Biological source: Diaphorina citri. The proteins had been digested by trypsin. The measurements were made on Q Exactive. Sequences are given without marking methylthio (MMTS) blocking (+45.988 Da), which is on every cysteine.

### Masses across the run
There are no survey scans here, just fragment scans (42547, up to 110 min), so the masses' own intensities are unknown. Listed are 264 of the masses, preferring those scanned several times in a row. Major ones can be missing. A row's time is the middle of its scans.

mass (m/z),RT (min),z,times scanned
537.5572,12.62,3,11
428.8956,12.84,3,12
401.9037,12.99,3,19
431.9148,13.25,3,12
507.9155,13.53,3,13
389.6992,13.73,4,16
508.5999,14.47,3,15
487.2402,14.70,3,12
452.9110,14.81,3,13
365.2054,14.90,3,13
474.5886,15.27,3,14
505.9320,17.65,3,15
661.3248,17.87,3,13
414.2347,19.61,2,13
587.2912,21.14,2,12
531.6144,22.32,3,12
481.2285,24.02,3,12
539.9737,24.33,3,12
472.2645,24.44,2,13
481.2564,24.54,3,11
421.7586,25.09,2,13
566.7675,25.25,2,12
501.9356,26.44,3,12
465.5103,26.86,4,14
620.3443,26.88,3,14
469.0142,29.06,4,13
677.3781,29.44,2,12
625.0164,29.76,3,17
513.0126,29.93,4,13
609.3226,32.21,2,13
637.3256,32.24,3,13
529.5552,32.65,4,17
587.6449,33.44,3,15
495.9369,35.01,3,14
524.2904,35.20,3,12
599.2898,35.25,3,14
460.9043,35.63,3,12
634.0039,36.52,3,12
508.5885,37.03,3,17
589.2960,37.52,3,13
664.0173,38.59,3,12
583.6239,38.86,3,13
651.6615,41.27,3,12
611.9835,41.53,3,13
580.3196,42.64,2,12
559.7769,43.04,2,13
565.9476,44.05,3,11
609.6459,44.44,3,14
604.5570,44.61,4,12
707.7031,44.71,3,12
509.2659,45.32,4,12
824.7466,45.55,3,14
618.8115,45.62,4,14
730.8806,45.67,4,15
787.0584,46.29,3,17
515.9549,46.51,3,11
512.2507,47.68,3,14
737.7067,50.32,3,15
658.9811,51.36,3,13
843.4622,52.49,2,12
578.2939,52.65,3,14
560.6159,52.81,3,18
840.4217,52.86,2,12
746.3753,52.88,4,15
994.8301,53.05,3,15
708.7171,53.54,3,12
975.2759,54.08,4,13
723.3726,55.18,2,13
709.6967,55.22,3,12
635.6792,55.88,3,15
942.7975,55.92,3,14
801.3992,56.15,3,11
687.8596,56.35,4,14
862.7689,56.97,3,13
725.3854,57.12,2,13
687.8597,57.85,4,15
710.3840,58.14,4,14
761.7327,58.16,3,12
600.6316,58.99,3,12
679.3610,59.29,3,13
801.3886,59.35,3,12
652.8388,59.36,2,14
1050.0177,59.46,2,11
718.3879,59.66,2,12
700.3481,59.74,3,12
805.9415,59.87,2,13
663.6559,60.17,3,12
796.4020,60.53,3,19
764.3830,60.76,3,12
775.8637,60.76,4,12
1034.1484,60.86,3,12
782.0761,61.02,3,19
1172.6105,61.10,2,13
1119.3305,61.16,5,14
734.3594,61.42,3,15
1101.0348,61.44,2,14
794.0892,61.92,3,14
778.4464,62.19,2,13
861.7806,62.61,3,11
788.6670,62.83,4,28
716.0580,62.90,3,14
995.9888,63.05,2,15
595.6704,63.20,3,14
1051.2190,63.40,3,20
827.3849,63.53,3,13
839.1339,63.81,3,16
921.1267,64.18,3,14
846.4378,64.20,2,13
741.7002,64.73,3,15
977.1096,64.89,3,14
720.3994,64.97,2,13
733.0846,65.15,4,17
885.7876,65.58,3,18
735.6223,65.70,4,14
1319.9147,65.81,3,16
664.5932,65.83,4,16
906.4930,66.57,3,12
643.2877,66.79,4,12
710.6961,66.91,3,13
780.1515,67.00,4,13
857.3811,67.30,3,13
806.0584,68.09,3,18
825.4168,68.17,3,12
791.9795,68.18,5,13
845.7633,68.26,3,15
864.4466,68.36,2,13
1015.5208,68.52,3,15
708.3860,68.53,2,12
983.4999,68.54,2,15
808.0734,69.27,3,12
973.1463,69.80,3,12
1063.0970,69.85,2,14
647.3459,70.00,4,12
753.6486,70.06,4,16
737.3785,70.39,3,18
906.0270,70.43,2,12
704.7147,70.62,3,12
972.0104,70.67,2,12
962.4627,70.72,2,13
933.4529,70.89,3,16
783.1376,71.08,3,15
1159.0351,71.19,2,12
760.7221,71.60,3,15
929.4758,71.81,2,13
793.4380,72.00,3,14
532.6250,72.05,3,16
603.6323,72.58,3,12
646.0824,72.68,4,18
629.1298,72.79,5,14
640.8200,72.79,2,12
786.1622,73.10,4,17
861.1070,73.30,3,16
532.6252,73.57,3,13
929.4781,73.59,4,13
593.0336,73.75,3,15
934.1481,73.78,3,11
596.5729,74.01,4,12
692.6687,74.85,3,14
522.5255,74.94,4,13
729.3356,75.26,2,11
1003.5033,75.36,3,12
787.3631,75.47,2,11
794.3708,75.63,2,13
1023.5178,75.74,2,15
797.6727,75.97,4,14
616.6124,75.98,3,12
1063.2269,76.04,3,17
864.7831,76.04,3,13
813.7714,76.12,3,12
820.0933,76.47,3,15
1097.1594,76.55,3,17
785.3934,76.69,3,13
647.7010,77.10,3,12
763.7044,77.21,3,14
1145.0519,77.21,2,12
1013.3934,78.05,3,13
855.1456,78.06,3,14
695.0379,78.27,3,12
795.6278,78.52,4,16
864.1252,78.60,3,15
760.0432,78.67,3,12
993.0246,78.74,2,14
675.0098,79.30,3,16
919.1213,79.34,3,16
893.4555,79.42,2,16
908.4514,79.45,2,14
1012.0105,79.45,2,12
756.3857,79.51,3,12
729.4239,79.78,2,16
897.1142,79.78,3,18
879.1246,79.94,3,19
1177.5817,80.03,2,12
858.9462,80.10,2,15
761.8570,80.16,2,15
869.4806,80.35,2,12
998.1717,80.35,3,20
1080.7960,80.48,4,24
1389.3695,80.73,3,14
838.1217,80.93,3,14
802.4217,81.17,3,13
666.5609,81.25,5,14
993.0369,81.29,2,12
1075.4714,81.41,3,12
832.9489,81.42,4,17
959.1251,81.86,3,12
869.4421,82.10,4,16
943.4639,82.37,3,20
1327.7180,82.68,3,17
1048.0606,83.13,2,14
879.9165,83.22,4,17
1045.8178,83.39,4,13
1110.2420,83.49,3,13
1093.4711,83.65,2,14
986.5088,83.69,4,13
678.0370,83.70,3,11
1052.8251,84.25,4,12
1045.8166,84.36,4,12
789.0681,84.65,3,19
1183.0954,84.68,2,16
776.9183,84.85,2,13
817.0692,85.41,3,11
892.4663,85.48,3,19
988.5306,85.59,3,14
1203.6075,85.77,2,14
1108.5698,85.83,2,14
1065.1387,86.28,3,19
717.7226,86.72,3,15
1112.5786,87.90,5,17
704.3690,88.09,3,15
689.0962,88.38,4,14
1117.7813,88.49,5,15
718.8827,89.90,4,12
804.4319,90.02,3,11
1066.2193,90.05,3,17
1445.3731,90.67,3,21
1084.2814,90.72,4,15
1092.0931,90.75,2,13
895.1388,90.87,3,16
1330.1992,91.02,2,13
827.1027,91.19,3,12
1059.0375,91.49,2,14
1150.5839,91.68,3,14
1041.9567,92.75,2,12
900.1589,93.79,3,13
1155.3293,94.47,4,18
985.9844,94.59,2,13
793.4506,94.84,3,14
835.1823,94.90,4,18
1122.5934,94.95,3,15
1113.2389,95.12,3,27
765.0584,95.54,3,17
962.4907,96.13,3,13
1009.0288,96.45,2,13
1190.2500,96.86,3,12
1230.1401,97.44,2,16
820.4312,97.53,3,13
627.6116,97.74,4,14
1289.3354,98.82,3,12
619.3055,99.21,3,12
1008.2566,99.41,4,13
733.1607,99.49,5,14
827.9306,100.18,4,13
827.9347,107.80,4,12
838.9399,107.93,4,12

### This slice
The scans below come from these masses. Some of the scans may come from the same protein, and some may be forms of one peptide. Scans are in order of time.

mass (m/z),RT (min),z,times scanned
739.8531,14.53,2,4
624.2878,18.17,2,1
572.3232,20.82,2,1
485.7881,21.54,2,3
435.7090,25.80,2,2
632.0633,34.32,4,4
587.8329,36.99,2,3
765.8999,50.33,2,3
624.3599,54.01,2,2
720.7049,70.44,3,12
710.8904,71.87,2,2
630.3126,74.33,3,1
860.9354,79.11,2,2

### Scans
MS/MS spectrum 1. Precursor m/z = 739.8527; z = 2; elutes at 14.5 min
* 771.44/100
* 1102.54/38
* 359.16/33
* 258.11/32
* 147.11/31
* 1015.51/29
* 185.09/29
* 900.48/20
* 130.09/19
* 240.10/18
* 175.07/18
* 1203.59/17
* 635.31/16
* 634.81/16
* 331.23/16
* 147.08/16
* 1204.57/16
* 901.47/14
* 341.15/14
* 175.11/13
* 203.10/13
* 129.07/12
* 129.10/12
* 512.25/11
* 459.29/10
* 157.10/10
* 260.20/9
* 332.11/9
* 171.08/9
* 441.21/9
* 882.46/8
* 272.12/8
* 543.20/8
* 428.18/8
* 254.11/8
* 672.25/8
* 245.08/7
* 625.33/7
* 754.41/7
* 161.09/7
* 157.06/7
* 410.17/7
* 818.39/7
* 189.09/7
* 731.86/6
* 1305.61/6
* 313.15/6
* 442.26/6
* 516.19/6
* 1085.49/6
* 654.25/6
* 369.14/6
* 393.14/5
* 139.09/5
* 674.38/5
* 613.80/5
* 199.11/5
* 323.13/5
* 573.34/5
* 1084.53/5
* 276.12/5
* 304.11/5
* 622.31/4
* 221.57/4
First choice: SSTTSDEPTNQALK
Confidence: 99%
Identified fragments: 129.10 [y1-H2O], 130.09 [y1-NH3], 147.08 [a2], 147.11 [y1], 157.06 [b2-H2O], 161.09 [internal-ST-CO], 171.08 [internal-ST-H2O], 175.07 [b2], 175.11 [internal-TT-CO], 185.09 [internal-TT-H2O], 189.09 [internal-ST], 199.11 [internal-PT], 203.10 [internal-TT], 245.08 [internal-DE], 258.11 [b3-H2O], 260.20 [y2], 276.12 [b3], 304.11 [internal-TSD], 313.15 [internal-PTN], 331.23 [y3], 332.11 [internal-SDE], 359.16 [b4-H2O], 441.21 [internal-PTNQ], 442.26 [y4-NH3], 459.29 [y4], 512.25 [internal-PTNQA], 573.34 [y5], 625.33 [internal-PTNQAL], 674.38 [y6], 754.41 [y7-NH3], 771.44 [y7], 882.46 [y8-H2O], 900.48 [y8], 1015.51 [y9], 1084.53 [y10-H2O], 1102.54 [y10], 1203.59 [y11]

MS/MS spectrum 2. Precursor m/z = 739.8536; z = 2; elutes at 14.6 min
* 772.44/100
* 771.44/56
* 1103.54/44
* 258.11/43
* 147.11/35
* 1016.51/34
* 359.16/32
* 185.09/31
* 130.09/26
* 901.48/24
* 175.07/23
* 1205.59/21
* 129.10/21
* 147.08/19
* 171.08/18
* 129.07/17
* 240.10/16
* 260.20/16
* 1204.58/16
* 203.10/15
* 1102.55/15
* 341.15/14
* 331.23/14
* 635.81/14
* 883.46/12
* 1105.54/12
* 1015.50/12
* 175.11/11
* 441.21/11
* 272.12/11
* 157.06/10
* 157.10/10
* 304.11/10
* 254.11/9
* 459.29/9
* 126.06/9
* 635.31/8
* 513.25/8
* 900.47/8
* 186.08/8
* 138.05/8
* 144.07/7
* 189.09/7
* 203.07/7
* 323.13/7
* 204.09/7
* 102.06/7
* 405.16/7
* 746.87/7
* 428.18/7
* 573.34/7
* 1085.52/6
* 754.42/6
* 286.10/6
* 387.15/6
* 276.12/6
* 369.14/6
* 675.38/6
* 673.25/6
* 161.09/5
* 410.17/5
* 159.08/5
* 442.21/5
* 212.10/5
The same precursor as scan 1 and at about the same time. Recurring here: that scan's y2, y3, y4, y5, y7, y8, y9 and y10.
First choice: SSTTSDEPTNQALK
Confidence: 99%
Identified fragments: 102.06 [imm(E)], 129.10 [y1-H2O], 130.09 [y1-NH3], 147.08 [a2], 147.11 [y1], 157.06 [b2-H2O], 175.07 [b2], 258.11 [b3-H2O], 260.20 [y2], 276.12 [b3], 286.10 [internal-TSD-H2O], 304.11 [internal-TSD], 331.23 [y3], 359.16 [b4-H2O], 405.16 [internal-TTSD], 441.21 [internal-PTNQ], 459.29 [y4], 573.34 [y5], 754.42 [y7-NH3], 771.44 [y7], 883.46 [y8-NH3], 900.47 [y8], 1015.50 [y9], 1085.52 [y10-NH3], 1102.55 [y10]

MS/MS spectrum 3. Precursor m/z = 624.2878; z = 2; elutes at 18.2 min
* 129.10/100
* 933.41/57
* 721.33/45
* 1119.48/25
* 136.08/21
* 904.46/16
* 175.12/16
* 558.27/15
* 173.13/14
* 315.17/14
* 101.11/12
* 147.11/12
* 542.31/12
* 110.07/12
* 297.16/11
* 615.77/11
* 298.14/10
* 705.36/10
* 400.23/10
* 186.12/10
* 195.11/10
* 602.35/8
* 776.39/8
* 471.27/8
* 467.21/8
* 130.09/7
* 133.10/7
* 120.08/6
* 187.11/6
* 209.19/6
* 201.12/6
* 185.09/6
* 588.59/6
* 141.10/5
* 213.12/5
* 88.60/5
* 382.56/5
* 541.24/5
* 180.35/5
First choice: KGEPDYGYYR
Confidence: 99%
Identified fragments: 101.11 [a1], 136.08 [imm(Y)], 175.12 [y1], 186.12 [b2], 297.16 [b3-H2O], 298.14 [b3-NH3], 315.17 [b3], 467.21 [y7^2], 541.24 [y4-NH3], 558.27 [y4], 615.77 [prec-NH3^2], 721.33 [y5], 933.41 [y7], 1119.48 [y9]
Probably co-isolated: VSSAGAAYAAAPGR/2 at m/z 624.82, with 187.11 [b2], 400.23 [y4], 471.27 [y5], 542.31 [y6], 904.46 [y10]

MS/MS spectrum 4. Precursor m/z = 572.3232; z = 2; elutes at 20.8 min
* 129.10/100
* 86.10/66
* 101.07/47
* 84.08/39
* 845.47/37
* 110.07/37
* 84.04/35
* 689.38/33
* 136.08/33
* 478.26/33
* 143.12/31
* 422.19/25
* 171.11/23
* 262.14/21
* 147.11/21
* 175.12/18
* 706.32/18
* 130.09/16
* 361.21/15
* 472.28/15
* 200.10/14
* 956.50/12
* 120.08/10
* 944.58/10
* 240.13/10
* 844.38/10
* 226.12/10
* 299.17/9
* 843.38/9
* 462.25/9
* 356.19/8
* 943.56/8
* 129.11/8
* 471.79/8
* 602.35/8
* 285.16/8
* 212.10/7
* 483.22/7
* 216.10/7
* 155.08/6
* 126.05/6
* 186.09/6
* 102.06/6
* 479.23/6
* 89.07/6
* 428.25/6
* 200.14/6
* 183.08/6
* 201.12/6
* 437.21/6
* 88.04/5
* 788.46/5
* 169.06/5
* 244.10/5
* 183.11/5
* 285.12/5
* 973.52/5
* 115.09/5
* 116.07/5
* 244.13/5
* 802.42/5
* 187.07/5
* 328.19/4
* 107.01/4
First choice: VAQGVSGAIVDK
Confidence: 99%
Identified fragments: 84.04 [imm(Q-NH3)], 84.08 [imm(K-NH3)], 86.10 [imm(L/I)], 88.04 [imm(D)], 101.07 [imm(Q)], 129.10 [y1-H2O], 130.09 [y1-NH3], 143.12 [a2], 147.11 [y1], 171.11 [b2], 216.10 [internal-SGA], 244.13 [y2-H2O], 262.14 [y2], 285.16 [internal-QGV], 299.17 [b3], 356.19 [b4], 361.21 [y3], 478.26 [y10-H2O^2], 602.35 [y6], 689.38 [y7], 788.46 [y8], 845.47 [y9], 956.50 [y10-NH3], 973.52 [y10]

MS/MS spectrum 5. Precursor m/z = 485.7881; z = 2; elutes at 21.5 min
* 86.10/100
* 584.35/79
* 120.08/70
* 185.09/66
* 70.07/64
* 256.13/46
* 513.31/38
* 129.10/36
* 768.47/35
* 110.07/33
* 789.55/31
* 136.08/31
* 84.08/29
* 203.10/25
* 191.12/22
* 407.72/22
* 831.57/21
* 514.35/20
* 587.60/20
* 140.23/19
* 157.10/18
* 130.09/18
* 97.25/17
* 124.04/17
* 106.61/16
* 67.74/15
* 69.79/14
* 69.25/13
First choice: TTAIAGAPIR
Confidence: 90%
Identified fragments: 70.07 [imm(P)], 86.10 [imm(L/I)], 185.09 [b2-H2O], 203.10 [b2], 256.13 [b3-H2O], 513.31 [y5], 584.35 [y6], 768.47 [y8]

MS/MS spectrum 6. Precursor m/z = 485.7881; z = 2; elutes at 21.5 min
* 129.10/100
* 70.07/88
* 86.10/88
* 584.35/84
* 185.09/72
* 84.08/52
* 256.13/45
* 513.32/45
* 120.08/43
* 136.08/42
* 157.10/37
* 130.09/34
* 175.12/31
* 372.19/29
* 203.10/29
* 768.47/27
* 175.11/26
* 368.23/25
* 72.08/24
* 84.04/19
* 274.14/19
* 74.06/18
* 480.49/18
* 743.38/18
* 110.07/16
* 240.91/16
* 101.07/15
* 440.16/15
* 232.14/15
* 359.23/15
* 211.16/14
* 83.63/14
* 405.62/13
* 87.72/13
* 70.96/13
Same precursor as scan 5 and at about the same time. The peaks in common include that scan's b2, y5, y6 and y8.
First choice: TTAIAGAPIR
Confidence: 99%
Identified fragments: 70.07 [imm(P)], 74.06 [a1], 86.10 [imm(L/I)], 175.11 [a2], 175.12 [y1], 185.09 [b2-H2O], 203.10 [b2], 256.13 [b3-H2O], 274.14 [b3], 368.23 [y3-NH3], 513.32 [y5], 584.35 [y6], 768.47 [y8]

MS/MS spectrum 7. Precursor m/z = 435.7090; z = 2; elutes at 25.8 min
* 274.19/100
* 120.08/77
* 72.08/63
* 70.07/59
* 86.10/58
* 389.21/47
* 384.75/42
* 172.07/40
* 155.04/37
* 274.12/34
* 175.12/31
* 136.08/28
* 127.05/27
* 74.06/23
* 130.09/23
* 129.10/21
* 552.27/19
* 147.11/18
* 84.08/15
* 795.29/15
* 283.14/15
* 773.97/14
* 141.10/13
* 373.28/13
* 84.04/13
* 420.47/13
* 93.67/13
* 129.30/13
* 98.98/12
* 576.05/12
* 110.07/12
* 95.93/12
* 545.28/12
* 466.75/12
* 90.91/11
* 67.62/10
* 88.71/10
First choice: GNFYDVR
Confidence: 99%
Identified fragments: 72.08 [imm(V)], 120.08 [imm(F)], 136.08 [imm(Y)], 155.04 [b2-NH3], 172.07 [b2], 175.12 [y1], 274.19 [y2], 389.21 [y3]

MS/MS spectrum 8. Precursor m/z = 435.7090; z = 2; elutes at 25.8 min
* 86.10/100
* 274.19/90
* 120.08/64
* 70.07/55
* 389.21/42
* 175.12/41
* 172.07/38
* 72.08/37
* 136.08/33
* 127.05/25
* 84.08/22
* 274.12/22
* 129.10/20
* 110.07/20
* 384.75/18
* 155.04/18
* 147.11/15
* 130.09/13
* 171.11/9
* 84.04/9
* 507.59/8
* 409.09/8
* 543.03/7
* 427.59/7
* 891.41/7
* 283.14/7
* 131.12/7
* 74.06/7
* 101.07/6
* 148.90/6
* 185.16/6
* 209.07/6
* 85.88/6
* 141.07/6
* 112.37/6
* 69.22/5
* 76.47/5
Same precursor as scan 7 and at about the same time. The peaks in common include scan 7's b2, y1, y2 and y3.
First choice: GNFYDVR
Confidence: 90%
Identified fragments: 72.08 [imm(V)], 120.08 [imm(F)], 136.08 [imm(Y)], 155.04 [b2-NH3], 172.07 [b2], 175.12 [y1], 274.19 [y2], 389.21 [y3]

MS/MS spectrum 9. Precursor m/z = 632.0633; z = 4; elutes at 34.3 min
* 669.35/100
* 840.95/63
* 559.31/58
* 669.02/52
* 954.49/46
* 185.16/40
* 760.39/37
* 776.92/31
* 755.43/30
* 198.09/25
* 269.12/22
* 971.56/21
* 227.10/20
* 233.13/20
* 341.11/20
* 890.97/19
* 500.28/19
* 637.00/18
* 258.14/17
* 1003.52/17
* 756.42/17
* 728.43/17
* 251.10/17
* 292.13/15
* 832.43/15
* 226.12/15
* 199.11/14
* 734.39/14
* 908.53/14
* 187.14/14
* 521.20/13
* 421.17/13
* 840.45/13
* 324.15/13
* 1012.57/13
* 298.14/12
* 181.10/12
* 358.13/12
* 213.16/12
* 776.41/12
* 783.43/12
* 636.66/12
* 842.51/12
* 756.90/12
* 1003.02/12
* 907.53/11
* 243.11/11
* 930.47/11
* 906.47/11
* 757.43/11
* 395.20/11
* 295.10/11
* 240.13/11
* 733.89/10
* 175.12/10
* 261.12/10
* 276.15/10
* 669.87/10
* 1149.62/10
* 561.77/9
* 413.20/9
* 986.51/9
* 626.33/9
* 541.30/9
First choice: GNADYPPEAVQSFHEKPVPSVEK
Confidence: 90%
Identified fragments: 243.11 [b3], 258.14 [y2-H2O], 276.15 [y2], 298.14 [internal-PEA], 324.15 [internal-PPE], 341.11 [b4-NH3], 358.13 [b4], 413.20 [internal-PSVE], 521.20 [b5], 541.30 [y5-H2O], 559.31 [y5], 636.66 [y17^3], 637.00 [y17^3 iso1], 669.02 [y18^3], 669.35 [y18^3 iso1], 755.43 [y7], 832.43 [y15-H2O^2], 954.49 [y17^2], 1003.02 [y18^2], 1003.52 [y18^2 iso1], 1012.57 [y9], 1149.62 [y10]

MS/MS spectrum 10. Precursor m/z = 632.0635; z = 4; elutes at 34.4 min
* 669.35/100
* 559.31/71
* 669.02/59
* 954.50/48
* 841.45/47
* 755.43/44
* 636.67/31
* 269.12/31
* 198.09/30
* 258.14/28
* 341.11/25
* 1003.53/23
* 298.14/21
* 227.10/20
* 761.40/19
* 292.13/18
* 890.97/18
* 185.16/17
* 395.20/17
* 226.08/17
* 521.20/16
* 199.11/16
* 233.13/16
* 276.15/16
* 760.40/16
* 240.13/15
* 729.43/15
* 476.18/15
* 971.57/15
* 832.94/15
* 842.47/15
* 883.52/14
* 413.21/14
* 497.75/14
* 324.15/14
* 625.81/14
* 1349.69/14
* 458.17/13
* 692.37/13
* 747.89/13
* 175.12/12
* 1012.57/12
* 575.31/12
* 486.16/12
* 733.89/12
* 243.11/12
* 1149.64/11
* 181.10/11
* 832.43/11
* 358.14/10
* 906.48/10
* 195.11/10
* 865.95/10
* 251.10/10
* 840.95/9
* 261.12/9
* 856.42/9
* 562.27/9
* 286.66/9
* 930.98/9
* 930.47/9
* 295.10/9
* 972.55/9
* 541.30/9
Same precursor as scan 9 and at about the same time. Recurring here: scan 9's y2, y5, y7, y9, y10, y17^2, y17^3 and y18^3.
First choice: GNADYPPEAVQSFHEKPVPSVEK
Confidence: 99%
Identified fragments: 195.11 [internal-PP], 199.11 [internal-PE-CO], 226.08 [b3-NH3], 227.10 [internal-PE], 233.13 [internal-YP-CO], 243.11 [b3], 258.14 [y2-H2O], 261.12 [internal-YP], 276.15 [y2], 298.14 [internal-PEA], 324.15 [internal-PPE], 341.11 [b4-NH3], 358.14 [b4], 395.20 [internal-PPEA], 413.21 [internal-PSVE], 521.20 [b5], 541.30 [y5-H2O], 559.31 [y5], 575.31 [y10^2], 636.67 [y17^3], 669.02 [y18^3], 669.35 [y18^3 iso1], 692.37 [y12^2], 747.89 [y13-NH3^2], 755.43 [y7], 832.94 [y15-NH3^2], 841.45 [y15^2], 883.52 [y8], 954.50 [y17^2], 1012.57 [y9], 1149.64 [y10]

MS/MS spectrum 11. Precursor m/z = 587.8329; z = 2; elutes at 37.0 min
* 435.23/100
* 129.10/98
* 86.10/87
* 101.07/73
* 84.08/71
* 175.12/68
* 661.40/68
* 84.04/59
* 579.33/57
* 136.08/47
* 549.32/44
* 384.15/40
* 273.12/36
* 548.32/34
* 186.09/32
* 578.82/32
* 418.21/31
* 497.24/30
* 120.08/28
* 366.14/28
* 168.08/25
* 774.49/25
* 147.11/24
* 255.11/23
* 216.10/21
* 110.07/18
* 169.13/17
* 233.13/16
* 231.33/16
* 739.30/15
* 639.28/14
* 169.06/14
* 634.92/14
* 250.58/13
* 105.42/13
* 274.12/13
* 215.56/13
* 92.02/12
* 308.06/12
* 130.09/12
First choice: QGSQIIIPYR
Confidence: 99%
Identified fragments: 84.04 [imm(Q-NH3)], 86.10 [imm(L/I)], 101.07 [a1], 136.08 [imm(Y)], 168.08 [b2-H2O], 169.06 [b2-NH3], 175.12 [y1], 186.09 [b2], 216.10 [internal-SQ], 255.11 [b3-H2O], 273.12 [b3], 384.15 [b4-NH3], 418.21 [y3-NH3], 435.23 [y3], 497.24 [b5-NH3], 548.32 [y4], 578.82 [prec-H2O^2], 661.40 [y5], 774.49 [y6]

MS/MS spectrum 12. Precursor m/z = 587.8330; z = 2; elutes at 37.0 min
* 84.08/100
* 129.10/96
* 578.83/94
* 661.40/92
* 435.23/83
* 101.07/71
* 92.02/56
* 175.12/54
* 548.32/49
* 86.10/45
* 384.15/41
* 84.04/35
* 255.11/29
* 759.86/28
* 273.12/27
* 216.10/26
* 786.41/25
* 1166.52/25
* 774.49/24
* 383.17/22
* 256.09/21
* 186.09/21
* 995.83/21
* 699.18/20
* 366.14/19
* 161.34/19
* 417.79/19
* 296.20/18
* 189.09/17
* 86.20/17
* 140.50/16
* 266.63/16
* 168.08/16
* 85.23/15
Same precursor as scan 11 and at about the same time. Recurring here: scan 11's b2, b3, y1, y3, y4, y5 and y6.
First choice: QGSQIIIPYR
Confidence: 99%
Identified fragments: 84.04 [imm(Q-NH3)], 86.10 [imm(L/I)], 101.07 [a1], 168.08 [b2-H2O], 175.12 [y1], 186.09 [b2], 216.10 [internal-SQ], 255.11 [b3-H2O], 256.09 [b3-NH3], 273.12 [b3], 383.17 [b4-H2O], 384.15 [b4-NH3], 435.23 [y3], 548.32 [y4], 578.83 [prec-H2O^2], 661.40 [y5], 774.49 [y6]

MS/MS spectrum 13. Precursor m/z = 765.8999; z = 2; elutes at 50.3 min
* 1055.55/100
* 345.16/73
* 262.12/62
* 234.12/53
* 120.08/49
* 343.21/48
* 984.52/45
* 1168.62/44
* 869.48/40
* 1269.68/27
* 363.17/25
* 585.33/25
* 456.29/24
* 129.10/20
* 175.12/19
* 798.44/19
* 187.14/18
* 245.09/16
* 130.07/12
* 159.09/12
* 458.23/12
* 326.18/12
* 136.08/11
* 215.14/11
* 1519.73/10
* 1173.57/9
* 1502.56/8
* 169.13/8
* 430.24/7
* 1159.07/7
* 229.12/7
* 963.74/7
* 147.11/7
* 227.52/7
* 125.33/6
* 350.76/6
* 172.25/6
First choice: NFTIADANVEIPAR
Confidence: 99%
Identified fragments: 120.08 [imm(F)], 175.12 [y1], 187.14 [internal-TI-CO], 215.14 [internal-TI], 229.12 [internal-VE], 234.12 [a2], 245.09 [b2-NH3], 262.12 [b2], 326.18 [y3-NH3], 343.21 [y3], 345.16 [b3-H2O], 363.17 [b3], 456.29 [y4], 458.23 [b4-H2O], 585.33 [y5], 798.44 [y7], 869.48 [y8], 984.52 [y9], 1055.55 [y10], 1168.62 [y11], 1269.68 [y12]

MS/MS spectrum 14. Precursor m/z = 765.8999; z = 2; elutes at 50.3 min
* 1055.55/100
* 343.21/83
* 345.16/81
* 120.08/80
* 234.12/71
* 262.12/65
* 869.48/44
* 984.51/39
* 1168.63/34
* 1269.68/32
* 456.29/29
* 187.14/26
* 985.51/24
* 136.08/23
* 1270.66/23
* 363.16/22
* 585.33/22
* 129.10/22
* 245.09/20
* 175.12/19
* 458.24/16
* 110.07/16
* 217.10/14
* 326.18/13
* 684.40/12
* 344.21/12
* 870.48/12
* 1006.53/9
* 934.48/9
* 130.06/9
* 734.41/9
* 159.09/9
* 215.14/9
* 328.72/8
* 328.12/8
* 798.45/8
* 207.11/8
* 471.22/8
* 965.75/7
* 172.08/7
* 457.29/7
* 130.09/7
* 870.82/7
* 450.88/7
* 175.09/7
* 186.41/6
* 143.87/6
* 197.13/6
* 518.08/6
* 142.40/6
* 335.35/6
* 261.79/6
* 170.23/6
Same precursor as scan 13 and at about the same time. The peaks in common include scan 13's y4, y5, y7, y8, y9, y10, y11 and y12.
First choice: NFTIADANVEIPAR
Confidence: 99%
Identified fragments: 120.08 [imm(F)], 175.12 [y1], 187.14 [internal-TI-CO], 197.13 [internal-TI-H2O], 215.14 [internal-TI], 234.12 [a2], 245.09 [b2-NH3], 262.12 [b2], 326.18 [y3-NH3], 343.21 [y3], 345.16 [b3-H2O], 363.16 [b3], 456.29 [y4], 458.24 [b4-H2O], 585.33 [y5], 684.40 [y6], 798.45 [y7], 869.48 [y8], 984.51 [y9], 1055.55 [y10], 1168.63 [y11], 1269.68 [y12]

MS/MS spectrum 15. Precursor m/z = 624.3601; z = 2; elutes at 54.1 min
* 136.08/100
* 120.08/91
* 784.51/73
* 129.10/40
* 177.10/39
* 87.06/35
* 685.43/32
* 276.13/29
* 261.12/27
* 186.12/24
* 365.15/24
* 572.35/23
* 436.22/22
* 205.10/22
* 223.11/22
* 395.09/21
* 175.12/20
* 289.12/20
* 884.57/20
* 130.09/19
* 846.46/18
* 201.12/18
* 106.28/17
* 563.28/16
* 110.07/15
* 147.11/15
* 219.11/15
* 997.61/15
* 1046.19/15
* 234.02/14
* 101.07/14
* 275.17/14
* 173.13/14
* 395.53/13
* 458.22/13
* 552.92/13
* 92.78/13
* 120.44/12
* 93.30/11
First choice: YSNVVINLIGR
Confidence: 99%
Identified fragments: 87.06 [imm(N)], 136.08 [imm(Y)], 175.12 [y1], 223.11 [a2], 365.15 [b3], 563.28 [b5], 572.35 [y5], 685.43 [y6], 784.51 [y7], 997.61 [y9]

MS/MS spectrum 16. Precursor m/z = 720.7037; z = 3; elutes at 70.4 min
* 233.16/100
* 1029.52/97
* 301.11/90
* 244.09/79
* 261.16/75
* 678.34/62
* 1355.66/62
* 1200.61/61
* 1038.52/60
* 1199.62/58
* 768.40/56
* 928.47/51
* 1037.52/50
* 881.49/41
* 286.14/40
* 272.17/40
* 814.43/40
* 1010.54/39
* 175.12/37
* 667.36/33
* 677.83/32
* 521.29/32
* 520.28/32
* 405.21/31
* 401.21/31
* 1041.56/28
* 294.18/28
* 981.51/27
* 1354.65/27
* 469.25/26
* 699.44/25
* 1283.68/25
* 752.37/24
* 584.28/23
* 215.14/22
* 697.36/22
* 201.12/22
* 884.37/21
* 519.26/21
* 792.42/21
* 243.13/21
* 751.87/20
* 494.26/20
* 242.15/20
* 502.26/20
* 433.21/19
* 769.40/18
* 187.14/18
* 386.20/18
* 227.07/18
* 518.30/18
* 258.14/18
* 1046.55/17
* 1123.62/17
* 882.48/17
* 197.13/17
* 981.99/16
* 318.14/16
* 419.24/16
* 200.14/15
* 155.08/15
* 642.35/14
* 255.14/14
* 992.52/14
First choice: LFIN[Deamidated]GLFPGYPMGHLTPER
Confidence: 85%
Alternative assignments: none of these (confidence 15%)
Identified fragments: 175.12 [y1], 233.16 [a2], 261.16 [b2], 286.14 [internal-IN[Deamidated]G], 318.14 [internal-PGY], 401.21 [y3], 405.21 [y7^2], 433.21 [internal-FIN[Deamidated]G], 502.26 [y4], 519.26 [y9^2], 642.35 [b6-NH3], 677.83 [y12^2], 1037.52 [y9], 1038.52 [y9 iso1], 1354.65 [y12]

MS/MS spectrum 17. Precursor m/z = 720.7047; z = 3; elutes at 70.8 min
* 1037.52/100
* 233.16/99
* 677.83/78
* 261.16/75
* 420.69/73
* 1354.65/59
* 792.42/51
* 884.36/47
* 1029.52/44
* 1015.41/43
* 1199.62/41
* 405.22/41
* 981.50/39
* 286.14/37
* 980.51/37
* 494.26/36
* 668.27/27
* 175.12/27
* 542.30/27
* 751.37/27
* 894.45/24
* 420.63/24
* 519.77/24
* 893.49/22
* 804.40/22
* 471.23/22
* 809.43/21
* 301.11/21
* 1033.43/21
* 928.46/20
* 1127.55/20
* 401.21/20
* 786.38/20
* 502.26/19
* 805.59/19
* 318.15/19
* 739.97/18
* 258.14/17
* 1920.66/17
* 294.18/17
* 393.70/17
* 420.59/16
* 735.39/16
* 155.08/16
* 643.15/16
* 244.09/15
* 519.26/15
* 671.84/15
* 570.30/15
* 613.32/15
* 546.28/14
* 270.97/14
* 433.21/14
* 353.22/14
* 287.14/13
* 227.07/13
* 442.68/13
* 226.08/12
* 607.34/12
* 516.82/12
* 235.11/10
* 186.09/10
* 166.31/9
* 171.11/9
Same precursor as scan 16 and at about the same time. Recurring here: that scan's y1, y3, y4, y7^2, y9, y9^2, y12 and y12^2.
First choice: LFIN[Deamidated]GLFPGYPMGHLTPER
Confidence: 90%
Identified fragments: 175.12 [y1], 233.16 [a2], 261.16 [b2], 286.14 [internal-IN[Deamidated]G], 287.14 [y2-NH3], 318.15 [internal-PGY], 401.21 [y3], 405.22 [y7^2], 433.21 [internal-FIN[Deamidated]G], 502.26 [y4], 519.26 [y9^2], 546.28 [b5], 677.83 [y12^2], 751.37 [y13^2], 809.43 [y7], 1037.52 [y9], 1354.65 [y12]

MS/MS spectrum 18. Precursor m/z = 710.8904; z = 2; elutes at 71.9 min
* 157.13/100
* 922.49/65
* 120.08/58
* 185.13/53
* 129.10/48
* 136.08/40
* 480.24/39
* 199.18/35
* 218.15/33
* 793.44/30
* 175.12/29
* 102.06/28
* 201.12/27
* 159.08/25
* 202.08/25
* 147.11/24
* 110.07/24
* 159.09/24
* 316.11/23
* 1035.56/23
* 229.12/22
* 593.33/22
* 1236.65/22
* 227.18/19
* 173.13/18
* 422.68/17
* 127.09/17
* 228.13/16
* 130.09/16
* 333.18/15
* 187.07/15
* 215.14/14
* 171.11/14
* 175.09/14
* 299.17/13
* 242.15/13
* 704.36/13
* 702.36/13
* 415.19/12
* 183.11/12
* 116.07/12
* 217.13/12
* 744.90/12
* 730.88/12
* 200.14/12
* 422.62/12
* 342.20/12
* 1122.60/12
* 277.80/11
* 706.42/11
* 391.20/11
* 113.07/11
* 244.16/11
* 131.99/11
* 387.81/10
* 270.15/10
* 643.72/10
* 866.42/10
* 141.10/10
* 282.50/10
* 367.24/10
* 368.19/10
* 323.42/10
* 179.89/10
First choice: ALNSLESLLFDAK
Confidence: 99%
Identified fragments: 102.06 [imm(E)], 120.08 [imm(F)], 129.10 [y1-H2O], 130.09 [y1-NH3], 147.11 [y1], 157.13 [a2], 159.08 [internal-DA-CO], 185.13 [b2], 187.07 [internal-DA], 199.18 [internal-LL-CO], 200.14 [y2-H2O], 201.12 [y2-NH3], 202.08 [internal-NS], 218.15 [y2], 227.18 [internal-LL], 228.13 [internal-LN], 299.17 [b3], 333.18 [y3], 368.19 [b4-H2O], 480.24 [y4], 593.33 [y5], 706.42 [y6], 793.44 [y7], 922.49 [y8], 1035.56 [y9], 1122.60 [y10], 1236.65 [y11]

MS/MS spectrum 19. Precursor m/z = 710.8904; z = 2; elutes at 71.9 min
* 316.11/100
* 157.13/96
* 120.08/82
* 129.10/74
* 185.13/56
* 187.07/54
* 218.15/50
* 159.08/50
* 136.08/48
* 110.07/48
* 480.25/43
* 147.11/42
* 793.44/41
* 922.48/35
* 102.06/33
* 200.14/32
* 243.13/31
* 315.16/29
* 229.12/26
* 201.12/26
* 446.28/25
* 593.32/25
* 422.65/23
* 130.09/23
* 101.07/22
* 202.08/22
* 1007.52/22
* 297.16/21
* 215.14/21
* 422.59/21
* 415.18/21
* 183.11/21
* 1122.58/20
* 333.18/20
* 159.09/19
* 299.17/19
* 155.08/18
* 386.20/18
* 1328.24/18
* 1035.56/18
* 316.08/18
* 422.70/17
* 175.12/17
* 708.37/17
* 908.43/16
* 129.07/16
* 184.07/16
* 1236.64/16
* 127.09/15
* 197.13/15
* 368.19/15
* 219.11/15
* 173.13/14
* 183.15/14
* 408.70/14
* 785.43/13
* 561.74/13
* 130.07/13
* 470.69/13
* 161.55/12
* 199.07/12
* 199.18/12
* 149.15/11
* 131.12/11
The same precursor as scan 18 and at about the same time. The peaks in common include scan 18's y3, y4, y5, y7, y8, y9, y10 and y11.
First choice: ALNSLESLLFDAK
Confidence: 99%
Identified fragments: 102.06 [imm(E)], 120.08 [imm(F)], 129.10 [y1-H2O], 130.09 [y1-NH3], 147.11 [y1], 157.13 [a2], 185.13 [b2], 200.14 [y2-H2O], 201.12 [y2-NH3], 218.15 [y2], 299.17 [b3], 315.16 [y3-H2O], 333.18 [y3], 368.19 [b4-H2O], 386.20 [b4], 480.25 [y4], 593.32 [y5], 793.44 [y7], 922.48 [y8], 1035.56 [y9], 1122.58 [y10], 1236.64 [y11]
Probably co-isolated: DAEVVEAFDWIK/2 at m/z 711.35, with 187.07 [b2], 316.11 [b3], 415.18 [b4], 446.28 [y3], 708.37 [y5], 1007.52 [y8]

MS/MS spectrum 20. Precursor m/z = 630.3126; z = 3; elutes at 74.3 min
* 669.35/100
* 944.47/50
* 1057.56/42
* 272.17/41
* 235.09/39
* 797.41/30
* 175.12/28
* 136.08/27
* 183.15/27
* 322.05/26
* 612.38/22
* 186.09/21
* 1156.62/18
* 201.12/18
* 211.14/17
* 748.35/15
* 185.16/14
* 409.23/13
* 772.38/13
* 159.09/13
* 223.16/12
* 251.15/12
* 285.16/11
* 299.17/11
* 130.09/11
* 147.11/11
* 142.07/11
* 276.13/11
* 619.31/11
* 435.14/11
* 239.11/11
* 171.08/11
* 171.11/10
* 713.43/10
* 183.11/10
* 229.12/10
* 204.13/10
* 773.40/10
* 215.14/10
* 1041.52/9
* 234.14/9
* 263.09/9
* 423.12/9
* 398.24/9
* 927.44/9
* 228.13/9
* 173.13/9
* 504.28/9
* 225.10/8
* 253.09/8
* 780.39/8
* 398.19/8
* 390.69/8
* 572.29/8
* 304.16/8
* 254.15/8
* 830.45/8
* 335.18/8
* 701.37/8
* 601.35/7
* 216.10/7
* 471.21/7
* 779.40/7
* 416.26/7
First choice: LCGDLGQVLFQPYHPR
Confidence: 99%
Identified fragments: 136.08 [imm(Y)], 171.11 [internal-LG], 175.12 [y1], 186.09 [internal-GQ], 201.12 [internal-DL-CO], 228.13 [internal-QV], 229.12 [internal-DL], 235.09 [a2], 263.09 [b2], 272.17 [y2], 276.13 [internal-FQ], 285.16 [internal-GQV], 299.17 [internal-LGQ], 322.05 [internal-CGD], 335.18 [y5^2], 390.69 [y6-NH3^2], 398.24 [internal-LGQV], 409.23 [y3], 435.14 [b4], 572.29 [y4], 669.35 [y5], 927.44 [b9-H2O], 944.47 [y7], 1057.56 [y8], 1156.62 [y9]

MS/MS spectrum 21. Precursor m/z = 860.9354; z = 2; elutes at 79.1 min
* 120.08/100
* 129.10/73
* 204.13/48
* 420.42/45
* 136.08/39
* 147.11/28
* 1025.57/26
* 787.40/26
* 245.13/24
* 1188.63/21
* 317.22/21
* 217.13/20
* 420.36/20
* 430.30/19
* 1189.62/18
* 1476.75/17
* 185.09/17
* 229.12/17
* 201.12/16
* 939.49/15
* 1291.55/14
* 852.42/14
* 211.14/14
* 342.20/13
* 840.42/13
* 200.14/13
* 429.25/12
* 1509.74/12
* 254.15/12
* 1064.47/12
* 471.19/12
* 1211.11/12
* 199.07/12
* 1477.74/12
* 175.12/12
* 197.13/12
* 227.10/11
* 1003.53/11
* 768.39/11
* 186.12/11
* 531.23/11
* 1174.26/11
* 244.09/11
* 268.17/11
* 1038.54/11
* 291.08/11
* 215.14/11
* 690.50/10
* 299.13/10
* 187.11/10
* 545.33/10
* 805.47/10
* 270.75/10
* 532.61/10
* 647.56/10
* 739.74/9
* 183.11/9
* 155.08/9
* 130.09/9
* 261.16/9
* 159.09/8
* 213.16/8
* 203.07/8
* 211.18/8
First choice: FPSNSYGYFLDLLGK
Confidence: 99%
Identified fragments: 120.08 [imm(F)], 129.10 [y1-H2O], 130.09 [y1-NH3], 136.08 [imm(Y)], 147.11 [y1], 185.09 [internal-PS], 186.12 [y2-H2O], 187.11 [y2-NH3], 201.12 [internal-LD-CO], 204.13 [y2], 217.13 [a2], 229.12 [internal-LD], 245.13 [b2], 261.16 [internal-FL], 299.13 [internal-PSN], 317.22 [y3], 342.20 [internal-LDL], 430.30 [y4], 471.19 [internal-SYGY], 531.23 [internal-YGYF], 545.33 [y5], 787.40 [y14^2], 805.47 [y7], 852.42 [prec-NH3^2], 1025.57 [y9], 1188.63 [y10], 1291.55 [b11], 1476.75 [y13]

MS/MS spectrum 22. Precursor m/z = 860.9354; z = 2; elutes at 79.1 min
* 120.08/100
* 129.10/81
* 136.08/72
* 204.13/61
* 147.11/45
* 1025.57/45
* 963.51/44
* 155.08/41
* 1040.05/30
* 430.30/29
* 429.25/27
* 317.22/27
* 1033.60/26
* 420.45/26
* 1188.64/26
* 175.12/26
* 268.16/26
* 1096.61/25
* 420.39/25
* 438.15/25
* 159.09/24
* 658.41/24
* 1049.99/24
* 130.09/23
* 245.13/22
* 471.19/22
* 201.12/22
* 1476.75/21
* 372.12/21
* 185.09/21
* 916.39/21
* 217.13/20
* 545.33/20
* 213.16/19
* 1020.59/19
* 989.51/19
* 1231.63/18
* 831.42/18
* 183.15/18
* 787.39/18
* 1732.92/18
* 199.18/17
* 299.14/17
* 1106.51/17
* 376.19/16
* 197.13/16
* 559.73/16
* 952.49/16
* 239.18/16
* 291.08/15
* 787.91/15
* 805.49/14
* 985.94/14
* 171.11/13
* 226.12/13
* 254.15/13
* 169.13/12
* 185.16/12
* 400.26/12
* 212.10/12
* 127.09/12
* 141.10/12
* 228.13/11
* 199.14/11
The same precursor as scan 21 and at about the same time. Shared peaks include scan 21's y2, y3, y4, y5, y9, y10, y13 and y14^2.
First choice: FPSNSYGYFLDLLGK
Confidence: 99%
Identified fragments: 120.08 [imm(F)], 129.10 [y1-H2O], 130.09 [y1-NH3], 136.08 [imm(Y)], 147.11 [y1], 204.13 [y2], 217.13 [a2], 245.13 [b2], 299.14 [internal-PSN], 317.22 [y3], 430.30 [y4], 471.19 [internal-SYGY], 545.33 [y5], 658.41 [y6], 787.39 [y14^2], 805.49 [y7], 916.39 [b8], 1025.57 [y9], 1188.64 [y10], 1476.75 [y13]

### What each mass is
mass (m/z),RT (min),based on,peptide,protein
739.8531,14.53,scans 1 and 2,SSTTSDEPTNQALK,Death-associated protein 1 (A0A1S3DJB6)
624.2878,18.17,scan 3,KGEPDYGYYR,"NADH dehydrogenase [ubiquinone] 1 alpha subcomplex subunit 9, mitochondrial (A0A3Q0JPX9)"
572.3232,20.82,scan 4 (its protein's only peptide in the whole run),VAQGVSGAIVDK,Inosine-5'-monophosphate dehydrogenase (A0A1S3CZL5) (rests on one peptide)
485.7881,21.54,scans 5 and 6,TTAIAGAPIR,Death-associated protein 1 (A0A1S3DJB6)
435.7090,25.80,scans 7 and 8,GNFYDVR,"NADH dehydrogenase [ubiquinone] 1 alpha subcomplex subunit 9, mitochondrial (A0A3Q0JPX9)"
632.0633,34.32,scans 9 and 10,GNADYPPEAVQSFHEKPVPSVEK,Death-associated protein 1 (A0A1S3DJB6)
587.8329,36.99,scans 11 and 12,QGSQIIIPYR,"NADH dehydrogenase [ubiquinone] 1 alpha subcomplex subunit 9, mitochondrial (A0A3Q0JPX9)"
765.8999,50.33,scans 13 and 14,NFTIADANVEIPAR,"NADH dehydrogenase [ubiquinone] 1 alpha subcomplex subunit 9, mitochondrial (A0A3Q0JPX9)"
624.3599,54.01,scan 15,YSNVVINLIGR,"NADH dehydrogenase [ubiquinone] 1 alpha subcomplex subunit 9, mitochondrial (A0A3Q0JPX9)"
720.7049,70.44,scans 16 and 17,LFIN[Deamidated]GLFPGYPMGHLTPER,"NADH dehydrogenase [ubiquinone] 1 alpha subcomplex subunit 9, mitochondrial (A0A3Q0JPX9)"
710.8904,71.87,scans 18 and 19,ALNSLESLLFDAK,Hypoxia up-regulated protein 1 (A0A1S3DT73)
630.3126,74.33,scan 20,LCGDLGQVLFQPYHPR,"NADH dehydrogenase [ubiquinone] 1 alpha subcomplex subunit 9, mitochondrial (A0A3Q0JPX9)"
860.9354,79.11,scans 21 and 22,FPSNSYGYFLDLLGK,Hypoxia up-regulated protein 1 (A0A1S3DT73)

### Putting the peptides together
- Scans 1, 2, 5, 6, 9 and 10: 3 peptides of Death-associated protein 1 (LOC103518836, A0A1S3DJB6). These scans cover residues 32-45 and 53-85 of its 99 residues.
- Scans 3, 7, 8, 11, 12, 13, 14, 15, 16, 17 and 20: 7 peptides of NADH dehydrogenase [ubiquinone] 1 alpha subcomplex subunit 9, mitochondrial (LOC103523602, A0A3Q0JPX9). These scans cover residues 78-94, 98-113, 124-134, 140-153, 297-306 and 319-337 of its 361 residues.
- Scans 18, 19, 21 and 22: 2 peptides of Hypoxia up-regulated protein 1 (LOC103523428, A0A1S3DT73). These scans cover residues 84-98 and 679-691 of its 929 residues.